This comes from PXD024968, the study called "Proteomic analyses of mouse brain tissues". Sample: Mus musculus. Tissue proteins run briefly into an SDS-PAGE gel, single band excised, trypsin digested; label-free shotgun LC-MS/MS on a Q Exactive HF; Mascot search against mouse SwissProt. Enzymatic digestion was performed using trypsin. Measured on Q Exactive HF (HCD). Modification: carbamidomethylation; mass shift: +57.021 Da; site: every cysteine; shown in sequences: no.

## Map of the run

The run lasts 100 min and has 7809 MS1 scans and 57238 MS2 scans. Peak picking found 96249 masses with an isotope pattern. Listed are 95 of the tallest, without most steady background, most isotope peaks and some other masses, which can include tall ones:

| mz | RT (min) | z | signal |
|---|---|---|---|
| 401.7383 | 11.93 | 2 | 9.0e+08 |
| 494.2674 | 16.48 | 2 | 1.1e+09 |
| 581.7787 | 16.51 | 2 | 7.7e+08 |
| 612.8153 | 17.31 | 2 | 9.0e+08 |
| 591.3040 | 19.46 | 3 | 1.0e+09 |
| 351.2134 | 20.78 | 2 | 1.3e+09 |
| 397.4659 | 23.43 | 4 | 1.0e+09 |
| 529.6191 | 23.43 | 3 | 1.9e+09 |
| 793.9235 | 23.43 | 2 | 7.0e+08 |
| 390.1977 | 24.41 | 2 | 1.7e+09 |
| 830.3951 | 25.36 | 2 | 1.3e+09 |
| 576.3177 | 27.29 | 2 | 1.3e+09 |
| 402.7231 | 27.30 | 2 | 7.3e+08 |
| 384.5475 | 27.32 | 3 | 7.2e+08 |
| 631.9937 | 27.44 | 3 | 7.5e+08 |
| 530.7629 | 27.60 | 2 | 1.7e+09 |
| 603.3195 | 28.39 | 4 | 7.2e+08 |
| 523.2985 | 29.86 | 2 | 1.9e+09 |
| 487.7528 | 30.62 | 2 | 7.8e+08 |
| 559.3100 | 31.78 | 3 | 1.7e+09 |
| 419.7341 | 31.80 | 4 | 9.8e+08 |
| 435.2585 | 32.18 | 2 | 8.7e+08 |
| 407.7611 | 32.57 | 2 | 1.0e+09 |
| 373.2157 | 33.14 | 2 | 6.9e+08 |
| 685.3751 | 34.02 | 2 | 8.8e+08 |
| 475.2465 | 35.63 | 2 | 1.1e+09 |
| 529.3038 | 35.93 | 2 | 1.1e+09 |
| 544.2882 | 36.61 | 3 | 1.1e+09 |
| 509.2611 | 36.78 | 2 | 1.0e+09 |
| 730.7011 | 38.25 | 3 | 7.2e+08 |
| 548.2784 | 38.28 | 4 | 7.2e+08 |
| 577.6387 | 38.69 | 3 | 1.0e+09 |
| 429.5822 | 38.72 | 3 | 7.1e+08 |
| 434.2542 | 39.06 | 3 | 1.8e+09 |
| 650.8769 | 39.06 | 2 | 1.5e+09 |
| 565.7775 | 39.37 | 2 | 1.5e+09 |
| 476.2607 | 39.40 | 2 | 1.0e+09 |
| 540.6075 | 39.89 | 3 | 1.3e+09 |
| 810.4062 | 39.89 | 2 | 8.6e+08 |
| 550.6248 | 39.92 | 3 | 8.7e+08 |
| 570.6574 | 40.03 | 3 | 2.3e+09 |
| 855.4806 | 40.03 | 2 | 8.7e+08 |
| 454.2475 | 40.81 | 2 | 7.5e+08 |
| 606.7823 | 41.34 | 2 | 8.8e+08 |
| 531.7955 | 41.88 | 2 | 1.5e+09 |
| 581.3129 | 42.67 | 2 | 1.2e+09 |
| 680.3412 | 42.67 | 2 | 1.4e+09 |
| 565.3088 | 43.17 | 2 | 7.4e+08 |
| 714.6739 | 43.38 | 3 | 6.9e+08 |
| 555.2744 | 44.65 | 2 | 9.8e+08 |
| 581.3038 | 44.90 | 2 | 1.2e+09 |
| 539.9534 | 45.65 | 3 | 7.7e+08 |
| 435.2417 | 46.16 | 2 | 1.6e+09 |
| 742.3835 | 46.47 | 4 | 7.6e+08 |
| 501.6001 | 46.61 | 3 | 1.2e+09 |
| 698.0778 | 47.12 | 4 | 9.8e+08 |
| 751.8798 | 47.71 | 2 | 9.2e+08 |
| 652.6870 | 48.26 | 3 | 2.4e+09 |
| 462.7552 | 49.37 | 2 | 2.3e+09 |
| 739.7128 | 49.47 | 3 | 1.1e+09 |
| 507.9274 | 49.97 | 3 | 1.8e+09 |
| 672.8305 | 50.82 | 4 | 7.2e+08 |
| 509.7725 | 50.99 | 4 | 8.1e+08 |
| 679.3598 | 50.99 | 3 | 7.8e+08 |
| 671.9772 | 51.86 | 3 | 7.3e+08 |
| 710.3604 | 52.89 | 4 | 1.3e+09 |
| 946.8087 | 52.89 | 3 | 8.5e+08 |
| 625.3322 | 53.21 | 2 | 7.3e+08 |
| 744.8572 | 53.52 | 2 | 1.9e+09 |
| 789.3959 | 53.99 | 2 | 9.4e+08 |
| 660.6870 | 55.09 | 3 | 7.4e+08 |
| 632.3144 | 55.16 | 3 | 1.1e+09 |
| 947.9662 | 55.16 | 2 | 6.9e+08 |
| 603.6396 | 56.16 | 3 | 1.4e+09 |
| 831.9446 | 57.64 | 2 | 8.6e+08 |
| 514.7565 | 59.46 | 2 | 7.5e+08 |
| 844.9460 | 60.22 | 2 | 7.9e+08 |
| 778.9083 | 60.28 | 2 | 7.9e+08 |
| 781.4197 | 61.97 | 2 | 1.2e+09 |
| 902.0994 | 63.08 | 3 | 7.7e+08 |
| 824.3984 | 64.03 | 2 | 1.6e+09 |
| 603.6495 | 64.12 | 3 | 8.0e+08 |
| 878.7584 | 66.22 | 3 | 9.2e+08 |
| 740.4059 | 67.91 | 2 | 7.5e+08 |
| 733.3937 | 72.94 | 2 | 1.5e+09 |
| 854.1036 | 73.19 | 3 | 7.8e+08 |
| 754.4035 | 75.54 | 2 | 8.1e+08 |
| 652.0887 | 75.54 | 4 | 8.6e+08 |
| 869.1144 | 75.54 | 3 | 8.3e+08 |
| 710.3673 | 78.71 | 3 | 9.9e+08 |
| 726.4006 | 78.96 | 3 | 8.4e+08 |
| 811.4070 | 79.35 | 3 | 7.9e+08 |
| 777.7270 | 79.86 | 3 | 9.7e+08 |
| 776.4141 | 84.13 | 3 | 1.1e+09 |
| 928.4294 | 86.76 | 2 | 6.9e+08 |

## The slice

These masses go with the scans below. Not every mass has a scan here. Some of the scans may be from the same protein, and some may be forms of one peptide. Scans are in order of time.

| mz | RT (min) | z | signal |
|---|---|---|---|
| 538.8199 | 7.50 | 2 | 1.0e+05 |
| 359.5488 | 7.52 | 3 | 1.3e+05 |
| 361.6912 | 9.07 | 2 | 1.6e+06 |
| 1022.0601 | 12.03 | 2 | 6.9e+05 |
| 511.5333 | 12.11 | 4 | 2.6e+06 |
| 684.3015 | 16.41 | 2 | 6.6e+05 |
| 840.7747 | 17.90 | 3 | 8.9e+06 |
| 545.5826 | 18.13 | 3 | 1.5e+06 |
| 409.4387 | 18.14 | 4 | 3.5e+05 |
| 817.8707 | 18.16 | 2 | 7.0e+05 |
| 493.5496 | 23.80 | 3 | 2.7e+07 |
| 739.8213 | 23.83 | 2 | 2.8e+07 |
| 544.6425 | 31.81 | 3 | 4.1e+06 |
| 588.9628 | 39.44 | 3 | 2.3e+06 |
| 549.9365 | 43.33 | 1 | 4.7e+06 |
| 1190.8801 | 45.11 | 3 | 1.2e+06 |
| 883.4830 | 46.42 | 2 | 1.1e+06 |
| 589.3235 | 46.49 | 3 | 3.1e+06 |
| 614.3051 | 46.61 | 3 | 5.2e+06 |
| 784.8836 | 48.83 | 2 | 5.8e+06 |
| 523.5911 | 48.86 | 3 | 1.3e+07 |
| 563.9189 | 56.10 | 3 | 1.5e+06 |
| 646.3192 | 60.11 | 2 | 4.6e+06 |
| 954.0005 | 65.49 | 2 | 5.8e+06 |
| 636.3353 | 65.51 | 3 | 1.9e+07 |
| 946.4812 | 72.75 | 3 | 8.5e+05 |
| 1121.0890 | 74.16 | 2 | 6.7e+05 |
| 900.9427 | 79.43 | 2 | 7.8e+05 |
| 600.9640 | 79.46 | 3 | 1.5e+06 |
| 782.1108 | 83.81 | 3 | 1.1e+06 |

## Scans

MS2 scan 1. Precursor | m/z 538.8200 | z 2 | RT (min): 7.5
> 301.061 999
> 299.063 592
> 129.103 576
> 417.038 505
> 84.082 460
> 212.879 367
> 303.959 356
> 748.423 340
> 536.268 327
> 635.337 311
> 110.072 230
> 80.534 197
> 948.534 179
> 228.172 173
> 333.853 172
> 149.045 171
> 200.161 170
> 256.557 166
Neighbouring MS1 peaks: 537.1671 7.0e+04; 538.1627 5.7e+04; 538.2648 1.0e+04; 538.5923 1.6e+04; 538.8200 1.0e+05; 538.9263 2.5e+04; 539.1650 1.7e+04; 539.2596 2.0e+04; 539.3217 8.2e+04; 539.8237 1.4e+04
Interpretation: KSLLVHHSR 99%
Peak annotations:
- imm(K-NH3), 84.082
- imm(H), 110.072
- y4+, 536.268
- y5+, 635.337
- y6+, 748.423
- y8+, 948.534

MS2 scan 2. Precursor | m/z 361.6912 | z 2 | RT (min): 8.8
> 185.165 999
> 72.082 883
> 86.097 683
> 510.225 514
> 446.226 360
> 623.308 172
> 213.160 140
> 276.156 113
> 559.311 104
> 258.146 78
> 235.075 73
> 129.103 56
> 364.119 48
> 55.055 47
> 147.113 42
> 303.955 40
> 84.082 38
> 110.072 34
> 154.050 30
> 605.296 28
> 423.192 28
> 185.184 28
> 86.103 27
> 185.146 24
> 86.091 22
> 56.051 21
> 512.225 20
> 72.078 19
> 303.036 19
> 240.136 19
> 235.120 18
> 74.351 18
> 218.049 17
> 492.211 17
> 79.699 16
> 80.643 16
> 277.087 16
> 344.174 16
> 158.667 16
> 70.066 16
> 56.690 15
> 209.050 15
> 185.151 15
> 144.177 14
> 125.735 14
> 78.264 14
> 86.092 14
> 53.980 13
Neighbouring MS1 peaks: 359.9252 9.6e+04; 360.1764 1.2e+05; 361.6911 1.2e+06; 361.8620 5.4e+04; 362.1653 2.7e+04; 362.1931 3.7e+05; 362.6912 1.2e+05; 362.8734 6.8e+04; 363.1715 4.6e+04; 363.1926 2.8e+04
Interpretation: TGVSTEK picked at isotope +1 70%
Peak annotations:
- imm(V), 72.082
- imm(K-NH3), 84.082
- y1-H2O+, 129.103
- y1+, 147.113
- b3-H2O+, 240.136
- b3+, 258.146
- y2+, 276.156
- b5+, 446.226

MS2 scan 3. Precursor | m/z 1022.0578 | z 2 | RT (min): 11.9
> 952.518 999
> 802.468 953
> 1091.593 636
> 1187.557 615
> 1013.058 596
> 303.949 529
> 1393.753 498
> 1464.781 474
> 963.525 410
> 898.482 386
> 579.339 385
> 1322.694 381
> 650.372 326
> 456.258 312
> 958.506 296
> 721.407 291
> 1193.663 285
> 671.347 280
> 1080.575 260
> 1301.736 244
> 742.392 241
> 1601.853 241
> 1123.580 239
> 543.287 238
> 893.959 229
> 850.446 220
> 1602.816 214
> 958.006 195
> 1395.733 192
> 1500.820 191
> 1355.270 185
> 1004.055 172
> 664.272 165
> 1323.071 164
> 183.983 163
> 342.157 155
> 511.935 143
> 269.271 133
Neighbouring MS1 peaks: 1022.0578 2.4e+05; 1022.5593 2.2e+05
Interpretation: KKGQHAAEIQPLAQSHATK 99%
Peak annotations:
- y4+, 456.258
- y5+, 543.287
- b5+, 579.339
- b6+, 650.372
- y6+, 671.347
- b7+, 721.407
- y7+, 742.392
- b8+, 850.446
- y17++, 893.959
- b17++, 898.482
- y9+, 952.518
- y18++, 958.006
- y18++ iso1, 958.506
- b9+, 963.525
- prec-H2O++, 1013.058
- y10+, 1080.575
- b10+, 1091.593
- y11+, 1193.663
- b12+, 1301.736
- y12+, 1322.694
- y13+, 1393.753
- y14+, 1464.781
- b14+, 1500.820
- y15+, 1601.853

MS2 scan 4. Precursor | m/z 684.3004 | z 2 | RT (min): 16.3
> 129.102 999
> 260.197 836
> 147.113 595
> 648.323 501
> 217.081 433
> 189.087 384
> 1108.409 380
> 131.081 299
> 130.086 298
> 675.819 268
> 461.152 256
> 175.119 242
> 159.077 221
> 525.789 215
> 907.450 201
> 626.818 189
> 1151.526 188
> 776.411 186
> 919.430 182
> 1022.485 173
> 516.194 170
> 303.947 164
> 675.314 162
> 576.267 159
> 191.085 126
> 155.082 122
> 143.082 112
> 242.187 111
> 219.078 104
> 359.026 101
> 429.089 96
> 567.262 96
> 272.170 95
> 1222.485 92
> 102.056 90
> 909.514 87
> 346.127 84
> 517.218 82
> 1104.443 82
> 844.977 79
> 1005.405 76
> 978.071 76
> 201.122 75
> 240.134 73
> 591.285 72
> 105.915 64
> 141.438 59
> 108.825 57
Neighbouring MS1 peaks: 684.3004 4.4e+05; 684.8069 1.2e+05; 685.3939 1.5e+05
Interpretation: SEEDMKGSEDLK 99%
Peak annotations:
- imm(E), 102.056
- y1-H2O+, 129.102
- y1-NH3+, 130.086
- y1+, 147.113
- a2+, 189.087
- b2+, 217.081
- y2-H2O+, 242.187
- y2+, 260.197
- b3+, 346.127
- b4+, 461.152
- y10-H2O++, 567.262
- y10++, 576.267
- y6+, 648.323
- y7+, 776.411
- y8+, 907.450
- y9+, 1022.485
- b10+, 1108.409
- y10+, 1151.526

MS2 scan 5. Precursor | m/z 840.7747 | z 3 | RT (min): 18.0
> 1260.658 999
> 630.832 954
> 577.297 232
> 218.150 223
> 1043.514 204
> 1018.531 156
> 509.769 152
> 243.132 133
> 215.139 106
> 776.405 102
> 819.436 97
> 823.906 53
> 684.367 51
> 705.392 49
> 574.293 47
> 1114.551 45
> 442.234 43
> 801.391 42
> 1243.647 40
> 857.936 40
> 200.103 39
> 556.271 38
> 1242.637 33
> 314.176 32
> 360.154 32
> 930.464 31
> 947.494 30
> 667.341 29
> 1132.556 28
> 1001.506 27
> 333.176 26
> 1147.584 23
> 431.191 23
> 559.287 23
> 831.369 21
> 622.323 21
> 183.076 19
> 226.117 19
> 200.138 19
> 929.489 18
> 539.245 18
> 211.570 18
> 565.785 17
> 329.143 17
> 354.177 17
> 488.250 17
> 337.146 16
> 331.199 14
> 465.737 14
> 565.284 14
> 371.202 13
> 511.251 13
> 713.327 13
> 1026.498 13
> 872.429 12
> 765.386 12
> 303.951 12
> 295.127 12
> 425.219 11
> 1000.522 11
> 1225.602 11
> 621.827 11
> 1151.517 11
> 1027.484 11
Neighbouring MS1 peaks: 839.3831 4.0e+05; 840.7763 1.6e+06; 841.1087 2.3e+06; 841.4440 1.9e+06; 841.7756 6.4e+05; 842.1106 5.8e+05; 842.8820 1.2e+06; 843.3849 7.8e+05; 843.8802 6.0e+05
Interpretation: TVSLNNLSADEVTRAMQNVLSGKA picked at isotope +2 40%
Peak annotations:
- y2-H2O+, 200.138
- y2+, 218.150
- y9-NH3++, 465.737
- y10++, 509.769
- y15-NH3++, 801.391
- y9-H2O+, 929.489
- y9-NH3+, 930.464
- y9+, 947.494
- y10-H2O+, 1000.522
- y10-NH3+, 1001.506
- y10+, 1018.531
- b12-H2O+, 1225.602

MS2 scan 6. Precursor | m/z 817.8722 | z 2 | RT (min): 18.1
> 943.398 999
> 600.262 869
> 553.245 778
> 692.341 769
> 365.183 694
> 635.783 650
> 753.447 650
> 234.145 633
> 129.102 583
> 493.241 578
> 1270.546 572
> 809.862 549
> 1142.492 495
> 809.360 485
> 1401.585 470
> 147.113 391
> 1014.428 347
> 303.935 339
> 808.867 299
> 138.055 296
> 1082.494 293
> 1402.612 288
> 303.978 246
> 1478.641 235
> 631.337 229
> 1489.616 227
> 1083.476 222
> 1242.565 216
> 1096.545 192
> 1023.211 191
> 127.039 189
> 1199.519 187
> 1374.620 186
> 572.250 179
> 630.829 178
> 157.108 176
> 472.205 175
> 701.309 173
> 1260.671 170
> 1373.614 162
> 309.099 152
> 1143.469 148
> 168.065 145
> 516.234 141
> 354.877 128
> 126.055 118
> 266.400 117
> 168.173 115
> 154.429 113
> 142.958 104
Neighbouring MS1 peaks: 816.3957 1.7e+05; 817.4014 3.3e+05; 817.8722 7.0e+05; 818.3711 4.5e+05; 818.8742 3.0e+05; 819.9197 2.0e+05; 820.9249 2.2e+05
Interpretation: RHSGDFGADAQGAMSK 99%
Peak annotations:
- y1-H2O+, 129.102
- y1+, 147.113
- y2+, 234.145
- y3+, 365.183
- b9++, 472.205
- y5+, 493.241
- b5+, 553.245
- b12++, 600.262
- b13++, 635.783
- y7+, 692.341
- b14++, 701.309
- prec-H2O++, 808.867
- prec-NH3++, 809.360
- prec-NH3++ iso1, 809.862
- b9+, 943.398
- b10+, 1014.428
- y11+, 1082.494
- b11+, 1142.492
- b12+, 1199.519
- a13+, 1242.565
- b13+, 1270.546
- b14+, 1401.585
- y15+, 1478.641

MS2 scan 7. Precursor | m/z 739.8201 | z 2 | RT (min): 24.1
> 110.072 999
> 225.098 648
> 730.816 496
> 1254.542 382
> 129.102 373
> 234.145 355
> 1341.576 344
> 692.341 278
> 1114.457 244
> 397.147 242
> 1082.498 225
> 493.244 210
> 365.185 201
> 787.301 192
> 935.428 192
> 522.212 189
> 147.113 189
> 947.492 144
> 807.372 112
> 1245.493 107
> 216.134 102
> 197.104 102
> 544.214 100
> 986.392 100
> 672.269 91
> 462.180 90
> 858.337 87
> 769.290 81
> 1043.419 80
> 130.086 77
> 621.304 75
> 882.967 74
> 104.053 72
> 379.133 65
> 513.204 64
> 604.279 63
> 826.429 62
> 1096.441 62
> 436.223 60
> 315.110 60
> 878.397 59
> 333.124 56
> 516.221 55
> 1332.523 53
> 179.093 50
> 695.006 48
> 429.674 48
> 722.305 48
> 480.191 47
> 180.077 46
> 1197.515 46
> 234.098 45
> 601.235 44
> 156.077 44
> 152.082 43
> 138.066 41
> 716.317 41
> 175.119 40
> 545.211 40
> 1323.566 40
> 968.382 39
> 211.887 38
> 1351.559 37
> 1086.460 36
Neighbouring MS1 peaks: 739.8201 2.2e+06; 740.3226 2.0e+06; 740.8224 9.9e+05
Relative to scan 6, this peptide measures about 156.10 Da lighter. The peaks in common include that scan's y1+, y2+, y3+, y5+, y7+ and y11+. Moved by the same mass: scan 6's b5+ to 397.147 (b4+ here), b9+ to 787.301 (b8+ here), b10+ to 858.337 (b9+ here), b11+ to 986.392 (b10+ here), b12+ to 1043.419 (b11+ here).
Interpretation: HSGDFGADAQGAMSK 99%
Peak annotations:
- imm(M), 104.053
- imm(H), 110.072
- y1-H2O+, 129.102
- y1-NH3+, 130.086
- y1+, 147.113
- a2+, 197.104
- y2-H2O+, 216.134
- b2+, 225.098
- y2+, 234.145
- y3+, 365.185
- b4-H2O+, 379.133
- b4+, 397.147
- b9++, 429.674
- y4+, 436.223
- y5+, 493.244
- b11-H2O++, 513.204
- a5+, 516.221
- b11++, 522.212
- b5+, 544.214
- b6+, 601.235
- y6-NH3+, 604.279
- y6+, 621.304
- b7+, 672.269
- y7+, 692.341
- prec-H2O++, 730.816
- b8-H2O+, 769.290
- b8+, 787.301
- y8+, 807.372
- b9+, 858.337
- y9+, 878.397
- y10+, 935.428
- b10-H2O+, 968.382
- b10+, 986.392
- b11+, 1043.419
- y11+, 1082.498
- a12+, 1086.460
- b12-H2O+, 1096.441
- b12+, 1114.457
- y12+, 1197.515
- b13+, 1245.493
- y13+, 1254.542
- y14-H2O+, 1323.566
- b14+, 1332.523
- y14+, 1341.576

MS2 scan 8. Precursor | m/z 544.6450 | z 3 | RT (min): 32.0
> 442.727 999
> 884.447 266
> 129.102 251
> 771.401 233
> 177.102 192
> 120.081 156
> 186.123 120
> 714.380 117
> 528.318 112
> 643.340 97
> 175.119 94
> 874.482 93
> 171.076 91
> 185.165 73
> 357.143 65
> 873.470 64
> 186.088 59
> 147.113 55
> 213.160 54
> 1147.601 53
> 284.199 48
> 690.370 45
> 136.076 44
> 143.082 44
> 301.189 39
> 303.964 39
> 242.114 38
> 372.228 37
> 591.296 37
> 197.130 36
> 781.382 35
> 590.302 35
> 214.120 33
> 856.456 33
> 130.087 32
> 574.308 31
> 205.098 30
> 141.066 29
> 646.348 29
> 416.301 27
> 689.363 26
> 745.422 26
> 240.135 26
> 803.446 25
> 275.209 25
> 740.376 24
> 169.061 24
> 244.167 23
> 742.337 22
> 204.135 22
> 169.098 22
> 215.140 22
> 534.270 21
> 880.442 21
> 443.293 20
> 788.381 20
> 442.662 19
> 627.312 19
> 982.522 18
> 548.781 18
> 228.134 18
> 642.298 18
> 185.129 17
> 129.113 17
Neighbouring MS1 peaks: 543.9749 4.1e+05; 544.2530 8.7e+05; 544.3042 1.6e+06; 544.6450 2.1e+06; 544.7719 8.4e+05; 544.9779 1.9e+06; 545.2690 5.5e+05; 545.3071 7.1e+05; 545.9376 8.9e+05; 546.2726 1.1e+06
Interpretation: TAKALRSLQFTNPGK 90%
Peak annotations:
- imm(F), 120.081
- y1-H2O+, 129.102
- imm(R), 129.113
- y1-NH3+, 130.087
- y1+, 147.113
- y2-H2O+, 186.123
- y2+, 204.135
- b3+, 301.189
- b4+, 372.228
- y10++, 574.308
- y10+, 1147.601

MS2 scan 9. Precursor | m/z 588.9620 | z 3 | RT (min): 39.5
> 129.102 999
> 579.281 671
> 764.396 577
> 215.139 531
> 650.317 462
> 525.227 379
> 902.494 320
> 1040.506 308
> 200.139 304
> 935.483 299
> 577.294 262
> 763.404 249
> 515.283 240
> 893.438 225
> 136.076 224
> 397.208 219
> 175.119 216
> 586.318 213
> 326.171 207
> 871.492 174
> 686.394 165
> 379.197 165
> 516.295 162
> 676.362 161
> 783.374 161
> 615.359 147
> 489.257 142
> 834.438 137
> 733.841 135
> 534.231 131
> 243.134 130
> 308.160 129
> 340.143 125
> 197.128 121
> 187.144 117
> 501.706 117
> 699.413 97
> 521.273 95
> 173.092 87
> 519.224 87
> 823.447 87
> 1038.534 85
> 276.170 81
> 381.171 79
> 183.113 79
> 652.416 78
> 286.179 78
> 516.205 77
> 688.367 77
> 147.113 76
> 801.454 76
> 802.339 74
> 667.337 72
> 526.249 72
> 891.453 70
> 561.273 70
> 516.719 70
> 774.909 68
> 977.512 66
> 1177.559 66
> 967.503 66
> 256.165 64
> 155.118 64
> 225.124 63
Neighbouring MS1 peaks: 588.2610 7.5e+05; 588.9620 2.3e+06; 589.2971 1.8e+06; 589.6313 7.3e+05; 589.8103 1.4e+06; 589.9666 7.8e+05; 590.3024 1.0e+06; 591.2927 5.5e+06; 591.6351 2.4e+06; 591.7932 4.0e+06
Interpretation: AKVAMSHFEPSEYIR 99%
Peak annotations:
- imm(Y), 136.076
- y1+, 175.119
- b2-NH3+, 183.113
- b2+, 200.139
- y5-NH3+, 650.317
- y5+, 667.337
- y12++, 733.841
- y6+, 764.396
- y13++, 783.374
- y7+, 893.438
- y8+, 1040.506
- y9+, 1177.559
Further peaks fit a co-eluting peptide: EITALAPSTM(ox)K, charge 2, m/z 589.31; its peaks: y1+ 147.113, b2+ 243.134, y5+ 579.281, y7+ 763.404, y8+ 834.438, y9+ 935.483

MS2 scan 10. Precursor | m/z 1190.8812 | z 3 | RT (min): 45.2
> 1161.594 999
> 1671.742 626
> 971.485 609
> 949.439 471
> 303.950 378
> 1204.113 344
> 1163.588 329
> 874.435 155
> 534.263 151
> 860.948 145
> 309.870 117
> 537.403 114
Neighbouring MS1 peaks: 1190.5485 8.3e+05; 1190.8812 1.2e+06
Interpretation: LEAPDADELPRSDFDPGQDTYQHPPKDSSGQR picked at isotope +2 60%
Peak annotations:
- y5+, 534.263
- y8+, 874.435
- y17++, 949.439
- y9+, 971.485
- b15+, 1671.742

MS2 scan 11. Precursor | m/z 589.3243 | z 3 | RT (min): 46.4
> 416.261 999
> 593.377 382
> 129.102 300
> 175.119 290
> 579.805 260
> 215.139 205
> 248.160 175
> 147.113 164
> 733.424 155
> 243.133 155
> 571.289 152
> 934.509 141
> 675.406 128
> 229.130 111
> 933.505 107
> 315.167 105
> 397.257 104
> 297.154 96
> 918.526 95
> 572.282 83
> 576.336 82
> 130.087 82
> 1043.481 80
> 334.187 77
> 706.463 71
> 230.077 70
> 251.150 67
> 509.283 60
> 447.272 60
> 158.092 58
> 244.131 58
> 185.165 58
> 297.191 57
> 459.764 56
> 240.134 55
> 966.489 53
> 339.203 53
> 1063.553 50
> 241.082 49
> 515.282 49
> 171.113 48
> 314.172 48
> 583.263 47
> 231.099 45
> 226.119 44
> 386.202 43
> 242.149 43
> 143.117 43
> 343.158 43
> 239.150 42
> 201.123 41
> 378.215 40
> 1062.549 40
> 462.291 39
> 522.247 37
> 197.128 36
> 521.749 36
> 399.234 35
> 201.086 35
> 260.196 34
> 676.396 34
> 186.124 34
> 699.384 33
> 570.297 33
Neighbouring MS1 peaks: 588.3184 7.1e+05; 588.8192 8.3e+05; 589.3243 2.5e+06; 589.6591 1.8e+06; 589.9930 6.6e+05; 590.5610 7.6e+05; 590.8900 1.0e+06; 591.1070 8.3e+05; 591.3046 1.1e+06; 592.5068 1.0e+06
Interpretation: QKLFQADNDLPVHLK 90%
Peak annotations:
- y1-H2O+, 129.102
- y1-NH3+, 130.087
- y1+, 147.113
- b2-H2O+, 239.150
- b2-NH3+, 240.134
- y2+, 260.196
- y5++, 297.191
- y3+, 397.257
- b9-H2O++, 521.749
- b9-NH3++, 522.247
- y5+, 593.377
- b6-NH3+, 699.384
- y6+, 706.463
- b9-NH3+, 1043.481
Further peaks fit a co-eluting peptide: IEAEPIQFTK, charge 2, m/z 588.32; its peaks: b2+ 243.133, y2+ 248.160, b3+ 314.172, y6+ 733.424, y8+ 933.505, y9+ 1062.549

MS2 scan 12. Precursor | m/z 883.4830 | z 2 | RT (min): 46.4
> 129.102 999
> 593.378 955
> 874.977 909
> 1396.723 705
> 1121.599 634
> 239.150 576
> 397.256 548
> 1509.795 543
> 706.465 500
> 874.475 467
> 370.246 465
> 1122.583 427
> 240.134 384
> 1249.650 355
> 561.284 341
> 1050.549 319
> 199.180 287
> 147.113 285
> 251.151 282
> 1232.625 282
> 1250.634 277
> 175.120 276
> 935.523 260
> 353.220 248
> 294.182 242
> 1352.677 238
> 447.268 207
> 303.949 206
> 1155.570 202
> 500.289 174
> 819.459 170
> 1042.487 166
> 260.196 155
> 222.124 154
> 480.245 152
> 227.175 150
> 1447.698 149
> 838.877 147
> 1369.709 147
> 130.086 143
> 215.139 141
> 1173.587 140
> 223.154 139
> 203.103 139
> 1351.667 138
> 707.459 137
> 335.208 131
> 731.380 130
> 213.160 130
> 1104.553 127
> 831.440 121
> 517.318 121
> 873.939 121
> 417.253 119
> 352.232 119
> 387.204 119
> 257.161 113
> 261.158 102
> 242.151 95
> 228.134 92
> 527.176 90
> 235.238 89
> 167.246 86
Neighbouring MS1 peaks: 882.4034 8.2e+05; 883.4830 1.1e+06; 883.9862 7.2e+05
The same neutral mass as scan 11, in a different charge state and at about the same time. The peaks in common include that scan's y1+, y2+, y3+, y5+ and y6+.
Interpretation: QKLFQADNDLPVHLK 99%
Peak annotations:
- y1-H2O+, 129.102
- y1-NH3+, 130.086
- y1+, 147.113
- int HL-CO, 223.154
- b2-H2O+, 239.150
- b2-NH3+, 240.134
- int HL, 251.151
- b2+, 257.161
- y2+, 260.196
- int LF, 261.158
- b3-H2O+, 352.232
- b3-NH3+, 353.220
- b3+, 370.246
- y3+, 397.256
- int LPVH, 447.268
- b4-NH3+, 500.289
- b4+, 517.318
- y5+, 593.378
- y6+, 706.465
- y14++, 819.459
- b7+, 831.440
- prec-H2O++, 874.475
- prec-NH3++, 874.977
- y8+, 935.523
- b9-H2O+, 1042.487
- y9+, 1050.549
- y10-NH3+, 1104.553
- y10+, 1121.599
- b10-H2O+, 1155.570
- b10+, 1173.587
- y11-NH3+, 1232.625
- y11+, 1249.650
- b12-NH3+, 1352.677
- b12+, 1369.709
- y12+, 1396.723
- y13+, 1509.795

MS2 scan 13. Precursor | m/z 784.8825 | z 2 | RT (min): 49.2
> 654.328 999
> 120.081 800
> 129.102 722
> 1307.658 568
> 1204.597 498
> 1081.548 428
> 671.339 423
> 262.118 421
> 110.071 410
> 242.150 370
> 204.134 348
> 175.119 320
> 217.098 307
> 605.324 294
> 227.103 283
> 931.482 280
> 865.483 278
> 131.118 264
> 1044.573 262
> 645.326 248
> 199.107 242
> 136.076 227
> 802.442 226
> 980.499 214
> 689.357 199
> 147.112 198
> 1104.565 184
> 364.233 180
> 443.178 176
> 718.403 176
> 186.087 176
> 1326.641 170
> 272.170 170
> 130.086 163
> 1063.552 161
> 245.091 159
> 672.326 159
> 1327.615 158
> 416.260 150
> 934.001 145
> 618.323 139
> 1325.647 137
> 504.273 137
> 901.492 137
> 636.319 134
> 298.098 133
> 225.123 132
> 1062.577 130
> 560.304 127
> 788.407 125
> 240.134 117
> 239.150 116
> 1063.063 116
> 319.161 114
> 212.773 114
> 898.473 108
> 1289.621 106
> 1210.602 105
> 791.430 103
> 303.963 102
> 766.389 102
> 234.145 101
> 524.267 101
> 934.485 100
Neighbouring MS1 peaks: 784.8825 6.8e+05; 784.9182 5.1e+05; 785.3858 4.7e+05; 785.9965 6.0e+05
Interpretation: FNPETDFLTGKDGK 99%
Peak annotations:
- imm(F), 120.081
- y1-H2O+, 129.102
- y1-NH3+, 130.086
- y1+, 147.112
- y2+, 204.134
- b2-NH3+, 245.091
- b2+, 262.118
- y3+, 319.161
- int PETD, 443.178
- y5+, 504.273
- y6+, 605.324
- y12-H2O++, 645.326
- y12++, 654.328
- y7+, 718.403
- y8+, 865.483
- y9+, 980.499
- y10-H2O+, 1063.552
- y10+, 1081.548
- y11+, 1210.602
- y12-H2O+, 1289.621
- y12+, 1307.658

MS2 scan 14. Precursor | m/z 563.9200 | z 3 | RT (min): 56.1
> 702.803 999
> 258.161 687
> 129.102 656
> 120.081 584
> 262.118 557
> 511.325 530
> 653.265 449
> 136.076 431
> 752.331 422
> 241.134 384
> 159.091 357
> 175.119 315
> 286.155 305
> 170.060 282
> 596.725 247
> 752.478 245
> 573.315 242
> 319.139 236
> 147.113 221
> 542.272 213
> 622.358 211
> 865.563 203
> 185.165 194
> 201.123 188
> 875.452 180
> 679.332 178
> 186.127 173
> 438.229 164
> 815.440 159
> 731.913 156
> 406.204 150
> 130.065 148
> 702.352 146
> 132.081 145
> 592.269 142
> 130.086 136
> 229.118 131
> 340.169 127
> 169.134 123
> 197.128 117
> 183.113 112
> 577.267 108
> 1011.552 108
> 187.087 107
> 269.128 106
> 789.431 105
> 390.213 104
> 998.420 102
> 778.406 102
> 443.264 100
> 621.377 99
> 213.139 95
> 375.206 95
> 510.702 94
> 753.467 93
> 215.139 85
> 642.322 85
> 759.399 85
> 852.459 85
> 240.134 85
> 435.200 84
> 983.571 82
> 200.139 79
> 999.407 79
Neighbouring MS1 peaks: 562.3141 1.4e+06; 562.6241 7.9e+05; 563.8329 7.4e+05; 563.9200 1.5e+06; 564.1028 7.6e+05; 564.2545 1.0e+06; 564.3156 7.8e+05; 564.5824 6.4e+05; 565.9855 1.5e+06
Interpretation: WVVIGDENYGEGSSR, carrying a sodium ion in place of a proton (+21.982 Da) at an undetermined site 90%
Peak annotations:
- imm(Y), 136.076
- imm(W), 159.091
- y1+, 175.119
- a2+, 258.161
- b2+, 286.155
- y4+, 406.204
- y6+, 592.269
- y11++, 596.725
- y12++, 653.265
- y13++, 702.803
- y14++, 752.331
- y9+, 998.420

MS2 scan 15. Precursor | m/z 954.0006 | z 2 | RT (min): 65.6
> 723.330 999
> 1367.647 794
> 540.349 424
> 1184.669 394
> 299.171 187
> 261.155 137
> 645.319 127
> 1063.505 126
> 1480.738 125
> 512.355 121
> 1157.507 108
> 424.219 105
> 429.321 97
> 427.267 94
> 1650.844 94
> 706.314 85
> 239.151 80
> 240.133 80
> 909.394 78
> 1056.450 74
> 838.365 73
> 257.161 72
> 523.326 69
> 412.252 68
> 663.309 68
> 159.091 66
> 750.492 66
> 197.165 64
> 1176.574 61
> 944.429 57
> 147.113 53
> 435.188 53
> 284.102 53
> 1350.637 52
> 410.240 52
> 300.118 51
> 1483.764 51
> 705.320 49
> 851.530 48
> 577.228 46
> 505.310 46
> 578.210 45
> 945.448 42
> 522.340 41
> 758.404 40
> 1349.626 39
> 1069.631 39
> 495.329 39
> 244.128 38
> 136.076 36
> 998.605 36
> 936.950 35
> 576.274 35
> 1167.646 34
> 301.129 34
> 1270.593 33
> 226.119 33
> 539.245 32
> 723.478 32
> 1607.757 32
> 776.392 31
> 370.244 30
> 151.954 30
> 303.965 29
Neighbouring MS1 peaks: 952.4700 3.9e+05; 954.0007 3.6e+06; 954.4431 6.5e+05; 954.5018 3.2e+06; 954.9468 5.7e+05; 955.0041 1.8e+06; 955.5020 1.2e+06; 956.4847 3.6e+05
Interpretation: KQGLLPLTFADPSDYNK 99%
Peak annotations:
- imm(Y), 136.076
- y1+, 147.113
- b2-H2O+, 239.151
- b2-NH3+, 240.133
- y2-NH3+, 244.128
- b2+, 257.161
- y2+, 261.155
- int QGL, 299.171
- int DPS, 300.118
- b4-NH3+, 410.240
- int QGLL, 412.252
- y3+, 424.219
- b4+, 427.267
- int TFAD, 435.188
- a5+, 512.355
- b5-H2O+, 522.340
- b5-NH3+, 523.326
- y4+, 539.245
- b5+, 540.349
- int PSDYN, 577.228
- int PLTFAD, 645.319
- y6-H2O+, 705.320
- y6-NH3+, 706.314
- y6+, 723.330
- b7+, 750.492
- y7+, 838.365
- b8+, 851.530
- y8+, 909.394
- b9+, 998.605
- y9+, 1056.450
- b10+, 1069.631
- y10+, 1157.507
- b11-NH3+, 1167.646
- b11+, 1184.669
- y11+, 1270.593
- y12-H2O+, 1349.626
- y12-NH3+, 1350.637
- y12+, 1367.647
- y13+, 1480.738
- b14+, 1483.764
- y15+, 1650.844
Further peaks fit a co-eluting peptide: WNTDNTLGTEISWENK, charge 2, m/z 954.44; its peaks: b2+ 301.129, y4+ 576.274, y5+ 663.309, y6+ 776.392, y9+ 1063.505, y14+ 1607.757

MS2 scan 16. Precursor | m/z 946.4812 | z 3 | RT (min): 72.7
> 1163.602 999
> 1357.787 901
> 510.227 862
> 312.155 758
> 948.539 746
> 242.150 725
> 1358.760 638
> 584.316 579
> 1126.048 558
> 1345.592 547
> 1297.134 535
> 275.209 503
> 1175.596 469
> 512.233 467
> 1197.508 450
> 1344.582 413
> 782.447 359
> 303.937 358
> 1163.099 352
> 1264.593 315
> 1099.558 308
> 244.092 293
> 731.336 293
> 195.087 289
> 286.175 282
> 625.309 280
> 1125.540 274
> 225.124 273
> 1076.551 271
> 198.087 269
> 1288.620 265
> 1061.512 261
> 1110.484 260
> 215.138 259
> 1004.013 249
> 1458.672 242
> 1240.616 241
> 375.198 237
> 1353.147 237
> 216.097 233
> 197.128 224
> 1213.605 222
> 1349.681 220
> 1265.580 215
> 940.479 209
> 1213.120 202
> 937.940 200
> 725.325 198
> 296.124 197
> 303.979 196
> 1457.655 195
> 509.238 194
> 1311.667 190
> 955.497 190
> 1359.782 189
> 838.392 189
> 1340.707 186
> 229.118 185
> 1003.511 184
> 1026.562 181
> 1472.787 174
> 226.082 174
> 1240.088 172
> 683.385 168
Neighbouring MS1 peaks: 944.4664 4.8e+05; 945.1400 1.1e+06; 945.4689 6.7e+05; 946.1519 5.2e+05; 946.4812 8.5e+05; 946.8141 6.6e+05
Interpretation: QSPVDIDTATAQHDPALQPLLISYDK picked at isotope +1 30% / QSPVDIDTATAQ(deam)HDPALQPLLISYDK 30% / QSPVDIDTATAQHDPALQ(deam)PLLISYDK 20%
Peak annotations (best match):
- b2-H2O+, 198.087
- b2+, 216.097
- b3-NH3+, 296.124
- int PVD, 312.155
- b5-H2O+, 509.238
- b5-NH3+, 510.227
- y4+, 512.233
- y5+, 625.309
- b14-H2O++, 731.336
- b8-H2O+, 838.392
- prec-NH3+++, 940.479
- y8+, 948.539
- y17++, 955.497
- b22++, 1163.099
- b22++ iso1, 1163.602
- y22++, 1213.120
- y12+, 1357.787
- y13+, 1472.787

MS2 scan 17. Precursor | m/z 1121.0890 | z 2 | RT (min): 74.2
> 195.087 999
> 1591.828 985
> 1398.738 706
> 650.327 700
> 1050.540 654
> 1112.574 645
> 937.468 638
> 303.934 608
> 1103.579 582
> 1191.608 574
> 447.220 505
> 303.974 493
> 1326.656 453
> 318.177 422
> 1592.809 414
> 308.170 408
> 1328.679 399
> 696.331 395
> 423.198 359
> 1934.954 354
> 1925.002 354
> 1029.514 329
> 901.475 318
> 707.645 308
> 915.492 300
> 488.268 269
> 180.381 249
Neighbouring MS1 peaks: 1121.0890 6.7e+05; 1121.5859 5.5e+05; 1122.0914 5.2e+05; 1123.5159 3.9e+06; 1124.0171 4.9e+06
Interpretation: GHLDNISNNLLIGAINIENGK + a sodium ion in place of a proton (+21.982 Da) (site open) 40%
Peak annotations:
- b2+, 195.087
- b3+, 308.170
- y3+, 318.177
- b4+, 423.198
- b6+, 650.327
- y6+, 696.331
- y17-NH3++, 901.475
- y9+, 937.468
- y10+, 1050.540
- prec-NH3++, 1112.574
- b11+, 1191.608
- y15+, 1591.828

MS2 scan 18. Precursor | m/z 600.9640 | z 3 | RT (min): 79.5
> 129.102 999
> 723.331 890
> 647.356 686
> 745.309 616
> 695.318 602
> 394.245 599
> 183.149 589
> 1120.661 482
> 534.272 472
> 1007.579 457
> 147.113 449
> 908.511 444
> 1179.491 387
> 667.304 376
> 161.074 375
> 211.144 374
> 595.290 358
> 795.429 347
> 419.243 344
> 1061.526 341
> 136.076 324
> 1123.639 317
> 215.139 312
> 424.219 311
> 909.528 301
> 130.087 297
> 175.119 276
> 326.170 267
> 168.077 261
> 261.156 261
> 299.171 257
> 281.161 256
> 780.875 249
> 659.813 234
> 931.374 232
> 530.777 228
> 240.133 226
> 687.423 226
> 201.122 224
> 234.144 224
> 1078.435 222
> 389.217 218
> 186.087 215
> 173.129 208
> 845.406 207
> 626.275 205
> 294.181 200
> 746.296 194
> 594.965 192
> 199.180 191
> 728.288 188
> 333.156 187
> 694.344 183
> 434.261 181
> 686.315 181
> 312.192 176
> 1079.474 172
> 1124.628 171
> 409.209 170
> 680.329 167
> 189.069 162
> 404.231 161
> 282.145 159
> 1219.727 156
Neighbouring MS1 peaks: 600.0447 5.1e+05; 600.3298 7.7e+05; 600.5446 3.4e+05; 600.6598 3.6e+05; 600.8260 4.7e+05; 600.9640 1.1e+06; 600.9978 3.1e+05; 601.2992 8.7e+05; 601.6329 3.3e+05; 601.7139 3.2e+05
Relative to scan 15, the neutral mass is about 106.12 Da lighter. Shared peaks include scan 15's y1+, y2+, y3+ and y6+.
Interpretation: QGLLPLTFADPSDYNK with a sodium ion in place of a proton (+21.982 Da); the site is not settled 90%
Peak annotations:
- y1-H2O+, 129.102
- y1-NH3+, 130.087
- imm(Y), 136.076
- y1+, 147.113
- b2-H2O+, 168.077
- b2+, 186.087
- y2+, 261.156
- b3-H2O+, 281.161
- b3-NH3+, 282.145
- int PLT-H2O, 294.181
- b3+, 299.171
- int PLT, 312.192
- b4-H2O+, 394.245
- y3+, 424.219
- prec-H2O+++, 594.965
- prec-NH3+++, 595.290
- y5+, 626.275
- int PLTFAD(na), 667.304
- y12-H2O++, 686.315
- y12++, 695.318
- y6+, 723.331
- y8+, 931.374
- b10-NH3+, 1061.526
- y10+, 1179.491

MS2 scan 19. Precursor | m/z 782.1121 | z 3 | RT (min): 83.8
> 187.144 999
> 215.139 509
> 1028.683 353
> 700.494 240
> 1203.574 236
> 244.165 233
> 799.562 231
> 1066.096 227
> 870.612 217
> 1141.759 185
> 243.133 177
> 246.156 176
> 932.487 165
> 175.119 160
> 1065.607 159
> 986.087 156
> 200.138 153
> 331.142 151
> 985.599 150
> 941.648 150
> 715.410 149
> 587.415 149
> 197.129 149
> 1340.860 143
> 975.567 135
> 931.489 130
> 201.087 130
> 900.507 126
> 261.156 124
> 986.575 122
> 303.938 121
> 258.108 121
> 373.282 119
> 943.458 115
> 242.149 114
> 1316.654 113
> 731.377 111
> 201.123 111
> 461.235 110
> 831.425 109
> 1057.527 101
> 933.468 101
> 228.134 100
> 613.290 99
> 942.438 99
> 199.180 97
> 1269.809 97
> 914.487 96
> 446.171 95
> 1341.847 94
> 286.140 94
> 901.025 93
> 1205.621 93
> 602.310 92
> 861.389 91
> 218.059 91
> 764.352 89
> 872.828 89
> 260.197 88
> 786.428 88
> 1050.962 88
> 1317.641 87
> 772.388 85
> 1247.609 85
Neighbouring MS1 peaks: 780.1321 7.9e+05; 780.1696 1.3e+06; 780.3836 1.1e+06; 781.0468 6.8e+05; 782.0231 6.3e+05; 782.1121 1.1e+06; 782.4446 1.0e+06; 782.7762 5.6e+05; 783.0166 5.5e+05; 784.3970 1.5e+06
Interpretation: TLCGLDESKAQLSAAVLTLLIK 99%
Peak annotations:
- y3++, 187.144
- b2-H2O+, 197.129
- int KA, 200.138
- int LS, 201.123
- b2+, 215.139
- int CG, 218.059
- int QL, 242.149
- y2+, 260.197
- int GLD, 286.140
- int LCG, 331.142
- y3+, 373.282
- int CGLD, 446.171
- y5+, 587.415
- y6+, 700.494
- y7+, 799.562
- y8+, 870.612
- y9+, 941.648
- y19++, 985.599
- y10+, 1028.683
- y20++, 1065.607
- y11+, 1141.759
- b11+, 1203.574
- y12+, 1269.809
- b12+, 1316.654
- y13+, 1340.860

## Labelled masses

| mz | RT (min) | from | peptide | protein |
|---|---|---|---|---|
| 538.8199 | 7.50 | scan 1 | KSLLVHHSR | Rpl3l |
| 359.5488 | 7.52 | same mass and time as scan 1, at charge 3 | KSLLVHHSR | Rpl3l |
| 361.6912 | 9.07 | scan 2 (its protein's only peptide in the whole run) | TGVSTEK picked at isotope +1 (uncertain) | Fsip2, if the peptide is right (rests on one peptide) |
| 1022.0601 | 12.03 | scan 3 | KKGQHAAEIQPLAQSHATK | Mb |
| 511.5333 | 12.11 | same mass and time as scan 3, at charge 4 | KKGQHAAEIQPLAQSHATK | Mb |
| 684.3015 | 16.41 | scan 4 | SEEDMKGSEDLK | Mb |
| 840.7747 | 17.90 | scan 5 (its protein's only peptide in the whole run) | TVSLNNLSADEVTRAMQNVLSGKA picked at isotope +2 (only a guess) | Ndufa2, if the peptide is right (rests on one peptide) |
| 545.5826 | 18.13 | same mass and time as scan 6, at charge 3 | RHSGDFGADAQGAMSK | Mb |
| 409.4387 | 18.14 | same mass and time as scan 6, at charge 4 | RHSGDFGADAQGAMSK | Mb |
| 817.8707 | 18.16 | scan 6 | RHSGDFGADAQGAMSK | Mb |
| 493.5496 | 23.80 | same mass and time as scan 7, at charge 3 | HSGDFGADAQGAMSK | Mb |
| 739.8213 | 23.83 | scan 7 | HSGDFGADAQGAMSK | Mb |
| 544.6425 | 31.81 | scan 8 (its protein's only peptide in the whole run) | TAKALRSLQFTNPGK | Arl14ep (rests on one peptide) |
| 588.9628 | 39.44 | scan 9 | AKVAMSHFEPSEYIR | Aco2 |
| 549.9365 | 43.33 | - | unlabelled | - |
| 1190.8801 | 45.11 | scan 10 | LEAPDADELPRSDFDPGQDTYQHPPKDSSGQR picked at isotope +2 (uncertain) | Aco2, if the peptide is right |
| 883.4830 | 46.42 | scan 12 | QKLFQADNDLPVHLK | Cox7a1 |
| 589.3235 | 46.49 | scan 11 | QKLFQADNDLPVHLK | Cox7a1 |
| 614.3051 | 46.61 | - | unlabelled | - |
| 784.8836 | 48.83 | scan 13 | FNPETDFLTGKDGK | Aco2 |
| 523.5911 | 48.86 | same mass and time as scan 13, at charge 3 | FNPETDFLTGKDGK | Aco2 |
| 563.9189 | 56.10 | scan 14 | WVVIGDENYGEGSSR, carrying a sodium ion in place of a proton (+21.982 Da) at an undetermined site | Aco2 |
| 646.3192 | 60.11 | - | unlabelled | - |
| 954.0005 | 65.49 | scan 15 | KQGLLPLTFADPSDYNK | Aco2 |
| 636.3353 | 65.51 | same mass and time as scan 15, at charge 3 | KQGLLPLTFADPSDYNK | Aco2 |
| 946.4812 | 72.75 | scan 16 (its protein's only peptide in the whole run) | QSPVDIDTATAQHDPALQPLLISYDK picked at isotope +1 (only a guess) | Ca2, if the peptide is right (rests on one peptide) |
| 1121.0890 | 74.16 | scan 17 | GHLDNISNNLLIGAINIENGK with a sodium ion in place of a proton (+21.982 Da); the site is not settled (only a guess) | Aco2, if the peptide is right |
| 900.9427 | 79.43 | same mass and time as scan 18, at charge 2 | QGLLPLTFADPSDYNK, carrying a sodium ion in place of a proton (+21.982 Da) at an undetermined site | Aco2 |
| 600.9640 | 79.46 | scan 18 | QGLLPLTFADPSDYNK + a sodium ion in place of a proton (+21.982 Da) (site open) | Aco2 |
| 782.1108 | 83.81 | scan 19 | TLCGLDESKAQLSAAVLTLLIK | Lonp1 |

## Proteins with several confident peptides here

- Scans 3, 4, 6 and 7: 4 peptides of Myoglobin (Mb, P04247). These scans cover residues 52-63, 79-97 and 119-134 of its 154 residues.
- Scans 9, 13, 14, 15 and 18: 5 peptides of Aconitate hydratase, mitochondrial (Aco2, Q99KI0). These scans cover residues 30-44, 507-520, 657-671 and 701-717 of its 780 residues. Scans 10 and 17 may belong here too.